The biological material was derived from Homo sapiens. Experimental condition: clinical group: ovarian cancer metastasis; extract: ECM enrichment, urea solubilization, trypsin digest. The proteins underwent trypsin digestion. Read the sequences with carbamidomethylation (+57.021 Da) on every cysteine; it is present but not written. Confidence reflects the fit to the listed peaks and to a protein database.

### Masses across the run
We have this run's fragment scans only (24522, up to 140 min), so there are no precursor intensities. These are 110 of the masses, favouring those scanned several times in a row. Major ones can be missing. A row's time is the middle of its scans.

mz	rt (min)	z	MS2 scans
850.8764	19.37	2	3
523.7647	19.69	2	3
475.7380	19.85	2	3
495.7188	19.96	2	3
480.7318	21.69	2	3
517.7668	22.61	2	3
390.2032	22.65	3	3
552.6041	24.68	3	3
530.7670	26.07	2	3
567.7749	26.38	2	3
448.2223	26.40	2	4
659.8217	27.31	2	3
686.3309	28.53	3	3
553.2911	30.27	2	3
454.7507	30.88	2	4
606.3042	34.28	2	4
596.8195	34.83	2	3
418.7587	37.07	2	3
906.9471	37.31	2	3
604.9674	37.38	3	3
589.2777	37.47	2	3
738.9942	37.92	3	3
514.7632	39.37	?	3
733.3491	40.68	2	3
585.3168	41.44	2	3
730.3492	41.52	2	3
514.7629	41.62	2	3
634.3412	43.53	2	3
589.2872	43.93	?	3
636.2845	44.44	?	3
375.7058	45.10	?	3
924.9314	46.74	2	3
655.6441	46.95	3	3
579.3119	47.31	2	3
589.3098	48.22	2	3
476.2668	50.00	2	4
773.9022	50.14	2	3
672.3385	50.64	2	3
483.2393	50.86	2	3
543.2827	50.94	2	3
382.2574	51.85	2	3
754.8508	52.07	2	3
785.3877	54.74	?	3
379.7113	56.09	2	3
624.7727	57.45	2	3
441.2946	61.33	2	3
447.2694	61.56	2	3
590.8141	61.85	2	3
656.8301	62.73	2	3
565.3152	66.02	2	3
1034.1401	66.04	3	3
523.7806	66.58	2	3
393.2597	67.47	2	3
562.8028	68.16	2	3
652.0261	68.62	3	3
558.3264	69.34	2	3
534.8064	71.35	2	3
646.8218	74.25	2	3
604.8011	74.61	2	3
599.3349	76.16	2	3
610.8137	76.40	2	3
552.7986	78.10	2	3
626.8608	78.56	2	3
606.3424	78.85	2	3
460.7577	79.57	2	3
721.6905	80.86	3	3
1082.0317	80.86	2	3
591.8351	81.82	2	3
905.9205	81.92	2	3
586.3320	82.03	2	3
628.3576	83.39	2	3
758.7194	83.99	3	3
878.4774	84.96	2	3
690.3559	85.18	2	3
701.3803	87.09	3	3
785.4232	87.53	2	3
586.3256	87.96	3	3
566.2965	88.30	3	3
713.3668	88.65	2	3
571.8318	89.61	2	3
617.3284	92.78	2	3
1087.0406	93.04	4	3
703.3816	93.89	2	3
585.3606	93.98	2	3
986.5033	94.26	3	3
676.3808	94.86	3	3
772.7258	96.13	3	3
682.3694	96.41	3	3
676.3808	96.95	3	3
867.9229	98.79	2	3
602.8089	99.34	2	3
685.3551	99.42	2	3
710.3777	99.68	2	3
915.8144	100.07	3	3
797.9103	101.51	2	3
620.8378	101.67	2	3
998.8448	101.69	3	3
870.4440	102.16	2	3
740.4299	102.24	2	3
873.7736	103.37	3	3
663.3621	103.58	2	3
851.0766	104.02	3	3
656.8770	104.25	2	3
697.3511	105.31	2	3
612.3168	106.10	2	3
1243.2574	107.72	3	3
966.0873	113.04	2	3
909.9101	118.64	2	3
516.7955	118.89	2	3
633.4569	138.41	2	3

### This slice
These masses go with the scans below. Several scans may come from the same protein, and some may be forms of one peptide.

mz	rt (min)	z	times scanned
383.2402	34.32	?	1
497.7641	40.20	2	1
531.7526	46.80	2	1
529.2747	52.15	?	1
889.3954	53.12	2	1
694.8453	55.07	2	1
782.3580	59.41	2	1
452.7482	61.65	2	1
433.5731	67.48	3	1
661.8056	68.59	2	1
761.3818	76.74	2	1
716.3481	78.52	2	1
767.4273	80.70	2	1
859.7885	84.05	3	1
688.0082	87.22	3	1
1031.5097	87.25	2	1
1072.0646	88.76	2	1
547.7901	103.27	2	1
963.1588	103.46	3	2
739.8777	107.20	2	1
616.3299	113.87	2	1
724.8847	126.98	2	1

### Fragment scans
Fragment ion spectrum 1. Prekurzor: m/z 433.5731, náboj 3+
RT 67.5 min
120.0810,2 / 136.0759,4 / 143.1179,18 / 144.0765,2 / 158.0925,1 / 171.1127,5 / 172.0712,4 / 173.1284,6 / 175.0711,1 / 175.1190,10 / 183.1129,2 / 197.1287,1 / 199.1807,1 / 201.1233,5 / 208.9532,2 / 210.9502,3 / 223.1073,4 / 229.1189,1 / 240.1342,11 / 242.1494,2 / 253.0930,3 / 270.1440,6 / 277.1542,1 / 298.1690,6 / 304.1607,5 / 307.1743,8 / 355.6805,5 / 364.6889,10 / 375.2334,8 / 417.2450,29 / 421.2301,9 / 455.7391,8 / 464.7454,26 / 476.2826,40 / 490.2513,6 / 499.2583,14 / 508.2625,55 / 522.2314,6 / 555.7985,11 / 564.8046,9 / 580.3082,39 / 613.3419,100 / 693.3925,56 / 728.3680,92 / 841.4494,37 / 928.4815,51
Peptide: GLLSSLDHTSIR (secure)
Identified fragments:
ion	m/z
y5	613.3419
y6	728.3680
y9++	508.2625
y8	928.4815
y4	476.2826
y7	841.4494
y8++	464.7454
a2	143.1179
y9-H2O++	499.2583
y10-H2O++	555.7985
y6++	364.6889
y1	175.1190
y10++	564.8046
y7++	421.2301
y3	375.2334
y8-H2O++	455.7391
y5++	307.1743
y5-H2O++	298.1690
LS-CO internal	173.1284
y6-H2O++	355.6805
LS internal	201.1233
b2	171.1127
DH internal	253.0930
LS-H2O internal	183.1129
SS internal	175.0711
LD internal	229.1189
y1-NH3	158.0925

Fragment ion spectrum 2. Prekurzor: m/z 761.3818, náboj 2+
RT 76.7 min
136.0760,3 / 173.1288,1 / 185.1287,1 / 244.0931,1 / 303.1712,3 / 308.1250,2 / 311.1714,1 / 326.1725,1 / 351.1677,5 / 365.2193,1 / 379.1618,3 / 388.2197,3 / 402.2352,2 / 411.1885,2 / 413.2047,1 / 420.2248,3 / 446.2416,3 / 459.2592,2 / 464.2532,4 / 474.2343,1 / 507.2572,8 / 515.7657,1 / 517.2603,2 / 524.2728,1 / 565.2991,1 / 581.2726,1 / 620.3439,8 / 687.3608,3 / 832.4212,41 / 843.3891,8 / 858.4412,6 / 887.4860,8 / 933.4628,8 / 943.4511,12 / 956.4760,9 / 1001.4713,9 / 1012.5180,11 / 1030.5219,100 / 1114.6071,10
Peptide: IASGYPTPDISWSK (secure)
Identified fragments:
ion	m/z
y9	1030.5219
y7	832.4212
y9-H2O	1012.5180
y5	620.3439
y8	933.4628
y4	507.2572
ASGY internal	379.1618
imm. Y	136.0760
y3	420.2248
PTPD internal	411.1885
SGY internal	308.1250
PDIS internal	413.2047
PTPDI internal	524.2728
y9++	515.7657
b2	185.1287
b4-H2O	311.1714
PDI internal	326.1725
b5-H2O	474.2343

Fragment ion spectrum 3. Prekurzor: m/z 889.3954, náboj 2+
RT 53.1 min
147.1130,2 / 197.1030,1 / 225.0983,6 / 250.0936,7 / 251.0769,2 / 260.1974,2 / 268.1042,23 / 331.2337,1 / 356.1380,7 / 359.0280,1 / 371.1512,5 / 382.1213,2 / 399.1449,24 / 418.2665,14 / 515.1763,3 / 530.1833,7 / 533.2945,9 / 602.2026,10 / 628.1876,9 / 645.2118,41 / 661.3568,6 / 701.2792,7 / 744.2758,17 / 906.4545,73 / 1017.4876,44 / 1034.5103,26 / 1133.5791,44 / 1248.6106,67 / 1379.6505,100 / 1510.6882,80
Peptide: [Carbamyl]-SHMMDVQGSTQDSAIK (probable)
Identified fragments:
ion	m/z
y13	1379.6505
y14	1510.6882
y9	906.4545
y12	1248.6106
y10-NH3	1017.4876
y11	1133.5791
b5	645.2118
y10	1034.5103
b3	399.1449
b2	268.1042
b6	744.2758
y4	418.2665
y5	533.2945
b4	530.1833
b2-H2O	250.0936
y6	661.3568
a3	371.1512
HMMD internal	515.1763
y2	260.1974
y1	147.1130
y3	331.2337

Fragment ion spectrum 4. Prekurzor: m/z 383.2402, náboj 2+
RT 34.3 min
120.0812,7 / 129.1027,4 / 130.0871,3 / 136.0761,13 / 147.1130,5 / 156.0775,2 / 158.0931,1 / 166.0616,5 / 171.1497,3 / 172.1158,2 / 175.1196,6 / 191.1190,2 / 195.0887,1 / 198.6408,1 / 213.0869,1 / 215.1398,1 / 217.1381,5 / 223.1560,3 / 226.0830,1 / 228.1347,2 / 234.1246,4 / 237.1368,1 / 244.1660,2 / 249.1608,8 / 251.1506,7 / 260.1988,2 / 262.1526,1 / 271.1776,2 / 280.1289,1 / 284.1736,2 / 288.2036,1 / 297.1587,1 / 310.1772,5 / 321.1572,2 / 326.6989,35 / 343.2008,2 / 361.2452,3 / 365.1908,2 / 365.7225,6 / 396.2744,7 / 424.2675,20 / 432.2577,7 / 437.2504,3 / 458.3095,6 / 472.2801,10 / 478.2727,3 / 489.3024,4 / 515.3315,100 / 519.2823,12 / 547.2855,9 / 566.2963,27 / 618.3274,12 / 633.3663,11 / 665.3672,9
Peptide: IHGGILR (secure)
Identified fragments:
ion	m/z
y5	515.3315
y6++	326.6989
b2	251.1506
y1	175.1196
y4	458.3095
a2	223.1560
GGI internal	228.1347
y2-NH3	271.1776
b4	365.1908
y1-NH3	158.0931
y2	288.2036
HG internal	195.0887

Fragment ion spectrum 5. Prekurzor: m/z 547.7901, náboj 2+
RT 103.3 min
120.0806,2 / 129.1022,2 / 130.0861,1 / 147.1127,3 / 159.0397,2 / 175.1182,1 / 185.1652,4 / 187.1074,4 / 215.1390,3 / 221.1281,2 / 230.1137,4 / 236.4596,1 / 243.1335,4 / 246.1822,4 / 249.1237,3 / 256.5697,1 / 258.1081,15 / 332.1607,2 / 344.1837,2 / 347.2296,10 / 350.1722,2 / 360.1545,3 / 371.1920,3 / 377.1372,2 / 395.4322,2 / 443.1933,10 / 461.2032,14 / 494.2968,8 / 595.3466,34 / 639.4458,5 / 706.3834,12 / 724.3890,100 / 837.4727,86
Peptide: [Carbamyl]-DVLETFTVK (probable)
Identified fragments:
ion	m/z
y6	724.3890
y7	837.4727
y5	595.3466
b2	258.1081
y6-H2O	706.3834
y3	347.2296
y4	494.2968
LE internal	243.1335
a2	230.1137
y2	246.1822
b3	371.1920
TF internal	249.1237
y1	147.1127
LE-CO internal	215.1390
y1-H2O	129.1022
b1	159.0397
TFT internal	350.1722
LET internal	344.1837
TFT-H2O internal	332.1607
imm. F	120.0806
TF-CO internal	221.1281
y1-NH3	130.0861

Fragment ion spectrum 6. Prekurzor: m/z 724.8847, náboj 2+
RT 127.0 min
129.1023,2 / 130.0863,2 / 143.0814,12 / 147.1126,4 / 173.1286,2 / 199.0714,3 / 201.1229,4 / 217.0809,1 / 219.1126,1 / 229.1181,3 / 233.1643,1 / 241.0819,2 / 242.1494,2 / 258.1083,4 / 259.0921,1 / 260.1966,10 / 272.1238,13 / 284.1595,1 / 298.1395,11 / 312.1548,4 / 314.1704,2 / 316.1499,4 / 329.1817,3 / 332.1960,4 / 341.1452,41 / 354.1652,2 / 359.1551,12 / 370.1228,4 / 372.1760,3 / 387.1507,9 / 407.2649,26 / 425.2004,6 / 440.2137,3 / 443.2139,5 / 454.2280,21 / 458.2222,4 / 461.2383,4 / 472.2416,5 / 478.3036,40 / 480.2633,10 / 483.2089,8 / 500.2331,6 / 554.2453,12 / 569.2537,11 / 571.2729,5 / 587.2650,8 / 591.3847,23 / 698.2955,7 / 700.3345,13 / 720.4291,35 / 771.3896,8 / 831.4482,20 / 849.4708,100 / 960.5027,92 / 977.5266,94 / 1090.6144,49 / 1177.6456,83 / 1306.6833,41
Peptide: [Carbamyl]-VESLQEEIAFLK (probable)
Identified fragments:
ion	m/z
y7	849.4708
y8	977.5266
y8-NH3	960.5027
y10	1177.6456
y9	1090.6144
b3-H2O	341.1452
y11	1306.6833
y4	478.3036
y6	720.4291
y3	407.2649
y5	591.3847
b4-H2O	454.2280
b2	272.1238
b3	359.1551
b1	143.0814
y8-H2O++	480.2633
y2	260.1966
QEE internal	387.1507
LQEE internal	500.2331
b4	472.2416
EEIA internal	443.2139
QE internal	258.1083
EIAF internal	461.2383
SL internal	201.1229
y1	147.1126
ESLQ internal	458.2222
IAF internal	332.1960
SLQ internal	329.1817
ES-H2O internal	199.0714
EEI internal	372.1760
LQ internal	242.1494
SL-CO internal	173.1286
EEI-H2O internal	354.1652
y1-NH3	130.0863
EIA internal	314.1704
EE-H2O internal	241.0819
y1-H2O	129.1023
EE internal	259.0921
AF internal	219.1126
ES internal	217.0809

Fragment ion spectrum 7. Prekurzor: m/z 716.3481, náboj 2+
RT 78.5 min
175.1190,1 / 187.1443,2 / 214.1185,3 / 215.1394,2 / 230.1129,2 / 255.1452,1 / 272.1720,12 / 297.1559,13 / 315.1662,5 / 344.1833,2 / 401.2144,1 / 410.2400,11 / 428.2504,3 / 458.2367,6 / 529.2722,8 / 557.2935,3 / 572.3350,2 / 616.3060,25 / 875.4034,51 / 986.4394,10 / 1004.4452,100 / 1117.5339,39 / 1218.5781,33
Peptide: [Carbamyl]-AVTLECVSAGEPR (probable)
Identified fragments:
ion	m/z
y9	1004.4452
y8	875.4034
y10	1117.5339
y11	1218.5781
y6	616.3060
b3-H2O	297.1559
y2	272.1720
b4-H2O	410.2400
y9-H2O	986.4394
y5	529.2722
y4	458.2367
b3	315.1662
b5	557.2935
b4	428.2504
b2	214.1185
TL internal	215.1394
TLE internal	344.1833
TL-CO internal	187.1443
y3	401.2144
y1	175.1190
y2-NH3	255.1452

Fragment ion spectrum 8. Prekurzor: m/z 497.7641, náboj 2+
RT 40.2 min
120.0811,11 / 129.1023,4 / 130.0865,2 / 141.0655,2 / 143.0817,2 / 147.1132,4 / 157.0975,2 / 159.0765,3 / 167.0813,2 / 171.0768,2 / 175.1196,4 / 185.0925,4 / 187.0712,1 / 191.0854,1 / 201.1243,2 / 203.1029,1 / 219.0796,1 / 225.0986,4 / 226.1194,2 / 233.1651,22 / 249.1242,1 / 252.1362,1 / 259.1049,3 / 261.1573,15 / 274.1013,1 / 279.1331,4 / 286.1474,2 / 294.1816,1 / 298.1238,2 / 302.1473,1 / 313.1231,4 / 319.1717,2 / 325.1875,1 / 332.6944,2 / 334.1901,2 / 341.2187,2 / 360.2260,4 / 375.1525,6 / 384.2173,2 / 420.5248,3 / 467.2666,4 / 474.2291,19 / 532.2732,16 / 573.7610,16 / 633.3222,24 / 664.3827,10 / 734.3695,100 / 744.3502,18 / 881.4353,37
Peptide: IFTTGDVNK (secure)
Identified fragments:
ion	m/z
b7	734.3695
y8	881.4353
y6	633.3222
a2	233.1651
y5	532.2732
b2	261.1573
imm. F	120.0811
TTGD internal	375.1525
TT-H2O internal	185.0925
y3	360.2260
y1-H2O	129.1023
y1	147.1132
TG internal	159.0765
TG-H2O internal	141.0655
y1-NH3	130.0865
TGD internal	274.1013
TT internal	203.1029
FT internal	249.1242

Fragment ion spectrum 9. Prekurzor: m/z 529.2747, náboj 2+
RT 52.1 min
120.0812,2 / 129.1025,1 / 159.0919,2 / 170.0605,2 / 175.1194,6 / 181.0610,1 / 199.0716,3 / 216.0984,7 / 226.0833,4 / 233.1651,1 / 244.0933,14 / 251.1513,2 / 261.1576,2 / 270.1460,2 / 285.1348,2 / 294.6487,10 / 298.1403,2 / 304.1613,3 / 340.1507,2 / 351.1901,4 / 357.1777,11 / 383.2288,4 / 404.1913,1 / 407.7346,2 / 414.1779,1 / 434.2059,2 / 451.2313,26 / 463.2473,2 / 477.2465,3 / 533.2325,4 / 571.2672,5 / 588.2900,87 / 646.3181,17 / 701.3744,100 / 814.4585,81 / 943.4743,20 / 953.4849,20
Peptide: NELLHFER (secure)
Identified fragments:
ion	m/z
y5	701.3744
y4	588.2900
y6	814.4585
y3	451.2313
b2	244.0933
b3	357.1777
y4++	294.6487
a2	216.0984
y1	175.1194
y4-NH3	571.2672
y5++	351.1901
b2-H2O	226.0833
y2	304.1613
LH internal	251.1513
y3-NH3	434.2059
HF internal	285.1348
y6++	407.7346
y7-H2O++	463.2473
b3-NH3	340.1507
imm. F	120.0812
HFE internal	414.1779

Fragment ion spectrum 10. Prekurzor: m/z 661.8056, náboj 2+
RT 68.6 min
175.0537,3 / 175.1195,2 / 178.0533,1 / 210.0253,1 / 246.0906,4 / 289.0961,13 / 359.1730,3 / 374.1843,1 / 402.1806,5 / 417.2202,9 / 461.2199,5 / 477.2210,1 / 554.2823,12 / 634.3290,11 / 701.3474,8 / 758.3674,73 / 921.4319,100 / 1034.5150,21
Peptide: [Carbamyl]-MNLYGFHGGQR (probable)
Identified fragments:
ion	m/z
y8	921.4319
y7	758.3674
y9	1034.5150
b2	289.0961
y5	554.2823
y4	417.2202
y6	701.3474
y8++	461.2199
b3	402.1806
b1	175.0537
y1	175.1195
a3	374.1843

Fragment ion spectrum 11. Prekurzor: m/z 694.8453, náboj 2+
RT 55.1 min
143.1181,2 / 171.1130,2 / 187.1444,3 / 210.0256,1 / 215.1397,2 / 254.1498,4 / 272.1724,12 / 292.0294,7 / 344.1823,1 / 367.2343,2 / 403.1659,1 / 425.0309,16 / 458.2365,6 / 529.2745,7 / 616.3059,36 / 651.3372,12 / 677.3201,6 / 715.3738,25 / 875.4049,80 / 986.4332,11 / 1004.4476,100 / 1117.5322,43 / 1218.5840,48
Relative to scan 7, this peptide measures about 43.01 Da lighter. The peaks in common include scan 7's y2, y4, y5, y6, y8, y9 and y11. Shifted by that mass: that scan's b2 to 171.1130.
Peptide: AVTLECVSAGEPR (secure)
Identified fragments:
ion	m/z
y9	1004.4476
y8	875.4049
y11	1218.5840
y6	616.3059
y7	715.3738
y2	272.1724
y9-H2O	986.4332
y5	529.2745
y4	458.2365
b3-H2O	254.1498
TL-CO internal	187.1444
a2	143.1181
TL internal	215.1397
b2	171.1130
b4-H2O	367.2343
TLE internal	344.1823
LEC internal	403.1659

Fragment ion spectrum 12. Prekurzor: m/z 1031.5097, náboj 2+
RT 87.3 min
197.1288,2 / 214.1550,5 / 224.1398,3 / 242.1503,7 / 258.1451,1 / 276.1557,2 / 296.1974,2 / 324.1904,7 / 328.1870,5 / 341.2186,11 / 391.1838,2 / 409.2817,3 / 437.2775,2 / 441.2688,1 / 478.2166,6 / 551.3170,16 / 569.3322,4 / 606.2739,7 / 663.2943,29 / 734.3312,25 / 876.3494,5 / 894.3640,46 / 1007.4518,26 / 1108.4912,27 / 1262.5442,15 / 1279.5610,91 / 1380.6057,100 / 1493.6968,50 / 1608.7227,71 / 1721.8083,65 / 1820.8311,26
Peptide: QLVLN[Deamidated]LTGNTLCAGGASDEK (secure)
Identified fragments:
ion	m/z
y14	1380.6057
y13	1279.5610
y16	1608.7227
y17	1721.8083
y15	1493.6968
y9	894.3640
y7	663.2943
y11	1108.4912
y10	1007.4518
y8	734.3312
b5-H2O	551.3170
y13-NH3	1262.5442
b3	341.2186
y6	606.2739
b3-NH3	324.1904
b2	242.1503
y4	478.2166
y9-H2O	876.3494
VLN[Deamidated] internal	328.1870
a2	214.1550
b5	569.3322
b2-H2O	224.1398
y2	276.1557
b4-NH3	437.2775
y3	391.1838
LVLN[Deamidated] internal	441.2688
y2-H2O	258.1451

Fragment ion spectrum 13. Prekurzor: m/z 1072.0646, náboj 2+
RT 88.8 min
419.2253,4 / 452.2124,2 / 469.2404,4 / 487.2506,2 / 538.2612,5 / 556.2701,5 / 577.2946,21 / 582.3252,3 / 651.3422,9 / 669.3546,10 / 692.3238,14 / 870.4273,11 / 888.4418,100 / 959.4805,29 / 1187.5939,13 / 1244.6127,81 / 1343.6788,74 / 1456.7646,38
Peptide: SLTQGSLIVGDLAPVN[Deamidated]GTSQGK (probable)
Identified fragments:
ion	m/z
y9	888.4418
y13	1244.6127
y14	1343.6788
y15	1456.7646
y10	959.4805
y6	577.2946
y7	692.3238
y12	1187.5939
y9-H2O	870.4273
b7-H2O	669.3546
b6-H2O	556.2701
b5-H2O	469.2404
y4	419.2253
b5	487.2506

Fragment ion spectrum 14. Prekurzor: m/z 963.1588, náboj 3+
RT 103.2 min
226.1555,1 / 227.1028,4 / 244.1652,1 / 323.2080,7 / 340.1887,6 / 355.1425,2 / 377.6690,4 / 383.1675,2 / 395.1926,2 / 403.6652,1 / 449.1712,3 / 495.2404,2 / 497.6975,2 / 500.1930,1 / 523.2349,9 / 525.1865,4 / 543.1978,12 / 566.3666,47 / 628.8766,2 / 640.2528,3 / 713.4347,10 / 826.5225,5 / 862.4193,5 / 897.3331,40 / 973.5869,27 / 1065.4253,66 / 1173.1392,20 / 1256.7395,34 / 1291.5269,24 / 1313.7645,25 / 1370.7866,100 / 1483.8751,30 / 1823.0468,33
Peptide: [Carbamyl]-THTCPPCPAPELLGGPSVFLFPPKPK (probable)
Identified fragments:
ion	m/z
y13	1370.7866
b9	1065.4253
y5	566.3666
b7	897.3331
y11	1256.7395
y17	1823.0468
y14	1483.8751
y8	973.5869
y12	1313.7645
b11	1291.5269
y22++	1173.1392
b4	543.1978
y6	713.4347
PPCPA internal	523.2349
PPK internal	323.2080
PEL internal	340.1887
y7	826.5225
PE internal	227.1028
b4-H2O	525.1865
b5	640.2528
b7++	449.1712
y11++	628.8766
CPP internal	355.1425
b3	383.1675
PAPE internal	395.1926
b8++	497.6975
y2-H2O	226.1555
y2	244.1652

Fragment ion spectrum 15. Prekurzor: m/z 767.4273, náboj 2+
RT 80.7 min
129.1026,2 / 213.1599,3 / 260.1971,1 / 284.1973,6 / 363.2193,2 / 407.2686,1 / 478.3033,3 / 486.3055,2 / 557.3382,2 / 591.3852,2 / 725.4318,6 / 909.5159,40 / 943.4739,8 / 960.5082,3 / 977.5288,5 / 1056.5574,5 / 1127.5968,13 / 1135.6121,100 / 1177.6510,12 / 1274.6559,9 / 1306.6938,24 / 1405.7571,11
Against scan 6, the neutral mass is about 85.09 Da heavier. Recurring here: scan 6's y2, y3, y4, y5, y8, y10 and y11. Shifted by that mass: scan 6's b4 to 557.3382 (b5 here).
Peptide: KVESLQEEIAFLK (secure)
Identified fragments:
ion	m/z
y11	1306.6938
b10	1127.5968
y10	1177.6510
y12	1405.7571
b11	1274.6559
b8	943.4739
y8	977.5288
b9	1056.5574
y8-NH3	960.5082
y4	478.3033
b5	557.3382
y1-H2O	129.1026
y5	591.3852
y3	407.2686
y2	260.1971

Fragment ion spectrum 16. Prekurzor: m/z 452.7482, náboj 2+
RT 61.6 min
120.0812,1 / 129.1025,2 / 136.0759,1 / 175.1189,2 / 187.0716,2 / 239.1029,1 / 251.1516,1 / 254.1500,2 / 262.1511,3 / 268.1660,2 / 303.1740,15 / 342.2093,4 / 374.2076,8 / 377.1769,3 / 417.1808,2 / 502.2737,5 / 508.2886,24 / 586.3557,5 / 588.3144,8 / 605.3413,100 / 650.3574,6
Peptide: EGIPGLYR (favoured)
Identified fragments:
ion	m/z
y5	605.3413
y4	508.2886
y5++	303.1740
y5-NH3	588.3144
b2	187.0716
y1	175.1189
GIP internal	268.1660
imm. Y	136.0759

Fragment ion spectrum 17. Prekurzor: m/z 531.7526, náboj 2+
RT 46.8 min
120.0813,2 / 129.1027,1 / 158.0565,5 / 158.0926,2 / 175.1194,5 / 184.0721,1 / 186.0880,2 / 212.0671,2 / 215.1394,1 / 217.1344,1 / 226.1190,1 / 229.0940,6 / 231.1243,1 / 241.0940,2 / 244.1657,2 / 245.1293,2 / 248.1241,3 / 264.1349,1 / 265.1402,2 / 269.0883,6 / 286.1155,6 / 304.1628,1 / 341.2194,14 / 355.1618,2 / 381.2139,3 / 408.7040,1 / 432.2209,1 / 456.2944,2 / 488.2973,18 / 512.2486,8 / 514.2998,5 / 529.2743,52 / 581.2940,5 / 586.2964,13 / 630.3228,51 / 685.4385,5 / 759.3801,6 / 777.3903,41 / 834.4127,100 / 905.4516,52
Peptide: [Carbamyl]-NAGFTPQER (probable)
Identified fragments:
ion	m/z
y7	834.4127
y4	529.2743
y8	905.4516
y5	630.3228
y6	777.3903
y4-NH3	512.2486
y6-H2O	759.3801
b3	286.1155
b3-NH3	269.0883
b2	229.0940
b1	158.0565
y1	175.1194
imm. F	120.0813
b2-NH3	212.0671
y4++	265.1402
PQE internal	355.1618
y1-NH3	158.0926
y2	304.1628
y3	432.2209
PQ internal	226.1190
y7-H2O++	408.7040

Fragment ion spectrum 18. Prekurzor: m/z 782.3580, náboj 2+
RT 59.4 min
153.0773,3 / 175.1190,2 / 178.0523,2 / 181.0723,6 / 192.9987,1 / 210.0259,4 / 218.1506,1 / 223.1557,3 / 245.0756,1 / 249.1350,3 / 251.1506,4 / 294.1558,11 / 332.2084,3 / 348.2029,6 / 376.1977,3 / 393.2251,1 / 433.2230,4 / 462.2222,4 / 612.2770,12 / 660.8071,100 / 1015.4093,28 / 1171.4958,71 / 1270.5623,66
Peptide: [Carbamyl]-HLVGVCYTEDEAK (probable)
Identified fragments:
ion	m/z
y10	1171.4958
y11	1270.5623
y8	1015.4093
b2	294.1558
b1	181.0723
y4	462.2222
a1	153.0773
b3	393.2251
y2	218.1506
ED internal	245.0756

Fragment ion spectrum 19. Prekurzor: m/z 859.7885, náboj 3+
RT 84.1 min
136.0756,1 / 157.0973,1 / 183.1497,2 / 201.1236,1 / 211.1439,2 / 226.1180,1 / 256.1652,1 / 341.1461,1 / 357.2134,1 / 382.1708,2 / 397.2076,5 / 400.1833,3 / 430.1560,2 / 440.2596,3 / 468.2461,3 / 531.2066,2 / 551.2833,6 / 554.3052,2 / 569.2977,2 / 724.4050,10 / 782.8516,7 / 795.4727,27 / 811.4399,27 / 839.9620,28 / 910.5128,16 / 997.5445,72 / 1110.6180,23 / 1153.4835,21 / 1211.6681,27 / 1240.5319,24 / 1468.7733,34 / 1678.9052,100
Peptide: GVVTDEQGIPIAN[Deamidated]ATISVSGINHGVK (probable)
Identified fragments:
ion	m/z
y17	1678.9052
y10	997.5445
y15	1468.7733
y17++	839.9620
y12	1211.6681
y8	811.4399
y11	1110.6180
y9	910.5128
y7	724.4050
PIAN[Deamidated] internal	397.2076
y4	440.2596
PIAN[Deamidated]A internal	468.2461
y5	554.3052
IP internal	211.1439
DEQG internal	430.1560
IP-CO internal	183.1497
b4	357.2134
b2	157.0973
VT internal	201.1236
b3	256.1652

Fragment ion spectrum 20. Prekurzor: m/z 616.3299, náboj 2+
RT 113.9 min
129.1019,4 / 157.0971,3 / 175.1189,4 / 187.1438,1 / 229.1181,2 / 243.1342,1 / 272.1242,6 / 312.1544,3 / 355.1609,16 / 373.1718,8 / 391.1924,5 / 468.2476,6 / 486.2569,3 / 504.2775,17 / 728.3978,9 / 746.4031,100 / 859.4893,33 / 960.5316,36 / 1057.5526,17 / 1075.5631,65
Peptide: [Carbamyl]-IDTIEIITDR (probable)
Identified fragments:
ion	m/z
y6	746.4031
y9	1075.5631
y8	960.5316
y7	859.4893
y4	504.2775
b3-H2O	355.1609
y6-H2O	728.3978
b3	373.1718
b4-H2O	468.2476
b2	272.1242
y3	391.1924
a1	129.1019
y1	175.1189
b1	157.0971
b4	486.2569
IE internal	243.1342

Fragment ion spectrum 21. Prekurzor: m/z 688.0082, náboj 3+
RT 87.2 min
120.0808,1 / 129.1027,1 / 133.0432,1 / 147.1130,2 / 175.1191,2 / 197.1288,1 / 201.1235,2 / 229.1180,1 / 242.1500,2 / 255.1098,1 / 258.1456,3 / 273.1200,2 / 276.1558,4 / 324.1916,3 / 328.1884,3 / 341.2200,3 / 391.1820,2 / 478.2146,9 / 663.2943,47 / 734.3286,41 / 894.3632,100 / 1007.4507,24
Same neutral mass as scan 12, in a different charge state and at about the same time. Shared peaks include scan 12's b3, y2, y3, y4, y7, y8, y9 and y10.
Peptide: QLVLN[Deamidated]LTGNTLCAGGASDEK (uncertain); or QLVLNLTGN[Deamidated]TLCAGGASDEK (outside chance)
Identified fragments (best match):
ion	m/z
y9	894.3632
y7	663.2943
y8	734.3286
y10	1007.4507
y4	478.2146
y2	276.1558
b3	341.2200
y2-H2O	258.1456
VLN[Deamidated] internal	328.1884
b3-NH3	324.1916
y3	391.1820
b2	242.1500
LN[Deamidated]-CO internal	201.1235
y1	147.1130
TGN internal	273.1200
y1-H2O	129.1027
imm. C(cam)	133.0432
TGN-H2O internal	255.1098
LN[Deamidated] internal	229.1180

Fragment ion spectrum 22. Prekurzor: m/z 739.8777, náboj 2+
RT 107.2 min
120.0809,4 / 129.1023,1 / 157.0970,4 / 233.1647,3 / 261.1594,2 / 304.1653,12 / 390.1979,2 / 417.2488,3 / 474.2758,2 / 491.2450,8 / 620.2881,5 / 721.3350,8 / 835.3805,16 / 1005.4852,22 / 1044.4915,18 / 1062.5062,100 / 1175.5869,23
Peptide: [Carbamyl]-LFIGGLNTETNEK (probable)
Identified fragments:
ion	m/z
y10	1062.5062
y11	1175.5869
y9	1005.4852
y10-H2O	1044.4915
y7	835.3805
b2	304.1653
y4	491.2450
y6	721.3350
y5	620.2881
imm. F	120.0809
b1	157.0970
FI-CO internal	233.1647
b3	417.2488
y3	390.1979
b4	474.2758
FI internal	261.1594
a1	129.1023

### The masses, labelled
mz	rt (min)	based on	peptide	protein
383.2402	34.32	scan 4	IHGGILR	HSPG2 (or a close relative)
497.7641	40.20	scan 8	IFTTGDVNK	SLC25A24
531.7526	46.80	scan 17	[Carbamyl]-NAGFTPQER	APEX1
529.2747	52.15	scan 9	NELLHFER	HSPG2
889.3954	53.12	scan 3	[Carbamyl]-SHMMDVQGSTQDSAIK	PDIA4
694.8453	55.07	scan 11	AVTLECVSAGEPR	HSPG2
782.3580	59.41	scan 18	[Carbamyl]-HLVGVCYTEDEAK	CYC1
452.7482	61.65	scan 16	EGIPGLYR (uncertain)	SLC25A24, if the peptide is right
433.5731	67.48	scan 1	GLLSSLDHTSIR	CYC1
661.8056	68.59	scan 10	[Carbamyl]-MNLYGFHGGQR	TNXB
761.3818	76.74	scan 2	IASGYPTPDISWSK	HSPG2
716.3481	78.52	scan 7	[Carbamyl]-AVTLECVSAGEPR	HSPG2
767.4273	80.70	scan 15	KVESLQEEIAFLK	VIM
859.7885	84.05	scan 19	GVVTDEQGIPIAN[Deamidated]ATISVSGINHGVK	AEBP1
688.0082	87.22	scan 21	QLVLN[Deamidated]LTGNTLCAGGASDEK (uncertain)	PODXL
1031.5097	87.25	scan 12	QLVLN[Deamidated]LTGNTLCAGGASDEK	PODXL
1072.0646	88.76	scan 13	SLTQGSLIVGDLAPVN[Deamidated]GTSQGK	HSPG2
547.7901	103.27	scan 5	[Carbamyl]-DVLETFTVK	CD9
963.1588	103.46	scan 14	[Carbamyl]-THTCPPCPAPELLGGPSVFLFPPKPK	Immunoglobulin gamma-1 heavy chain (P0DOX5) (or a close relative)
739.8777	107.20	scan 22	[Carbamyl]-LFIGGLNTETNEK	RBMX (or a close relative)
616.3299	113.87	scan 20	[Carbamyl]-IDTIEIITDR	HNRNPA2B1
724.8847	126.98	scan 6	[Carbamyl]-VESLQEEIAFLK	VIM

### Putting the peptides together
- Scans 1 and 18: 2 peptides of Cytochrome c1, heme protein, mitochondrial (CYC1, P08574). These scans cover residues 100-111 and 134-146 of its 325 residues.
- Scans 2, 4, 7, 9, 11 and 13: 5 peptides of Basement membrane-specific heparan sulfate proteoglycan core protein (HSPG2, P98160). These scans cover residues 1913-1919, 3129-3141, 3347-3354, 3597-3610 and 3765-3786 of its 4391 residues. 1 of the peptides could also come from a close relative.
- Scans 6 and 15: 2 peptides of Vimentin (VIM, P08670). These scans cover residues 223-235 of its 466 residues.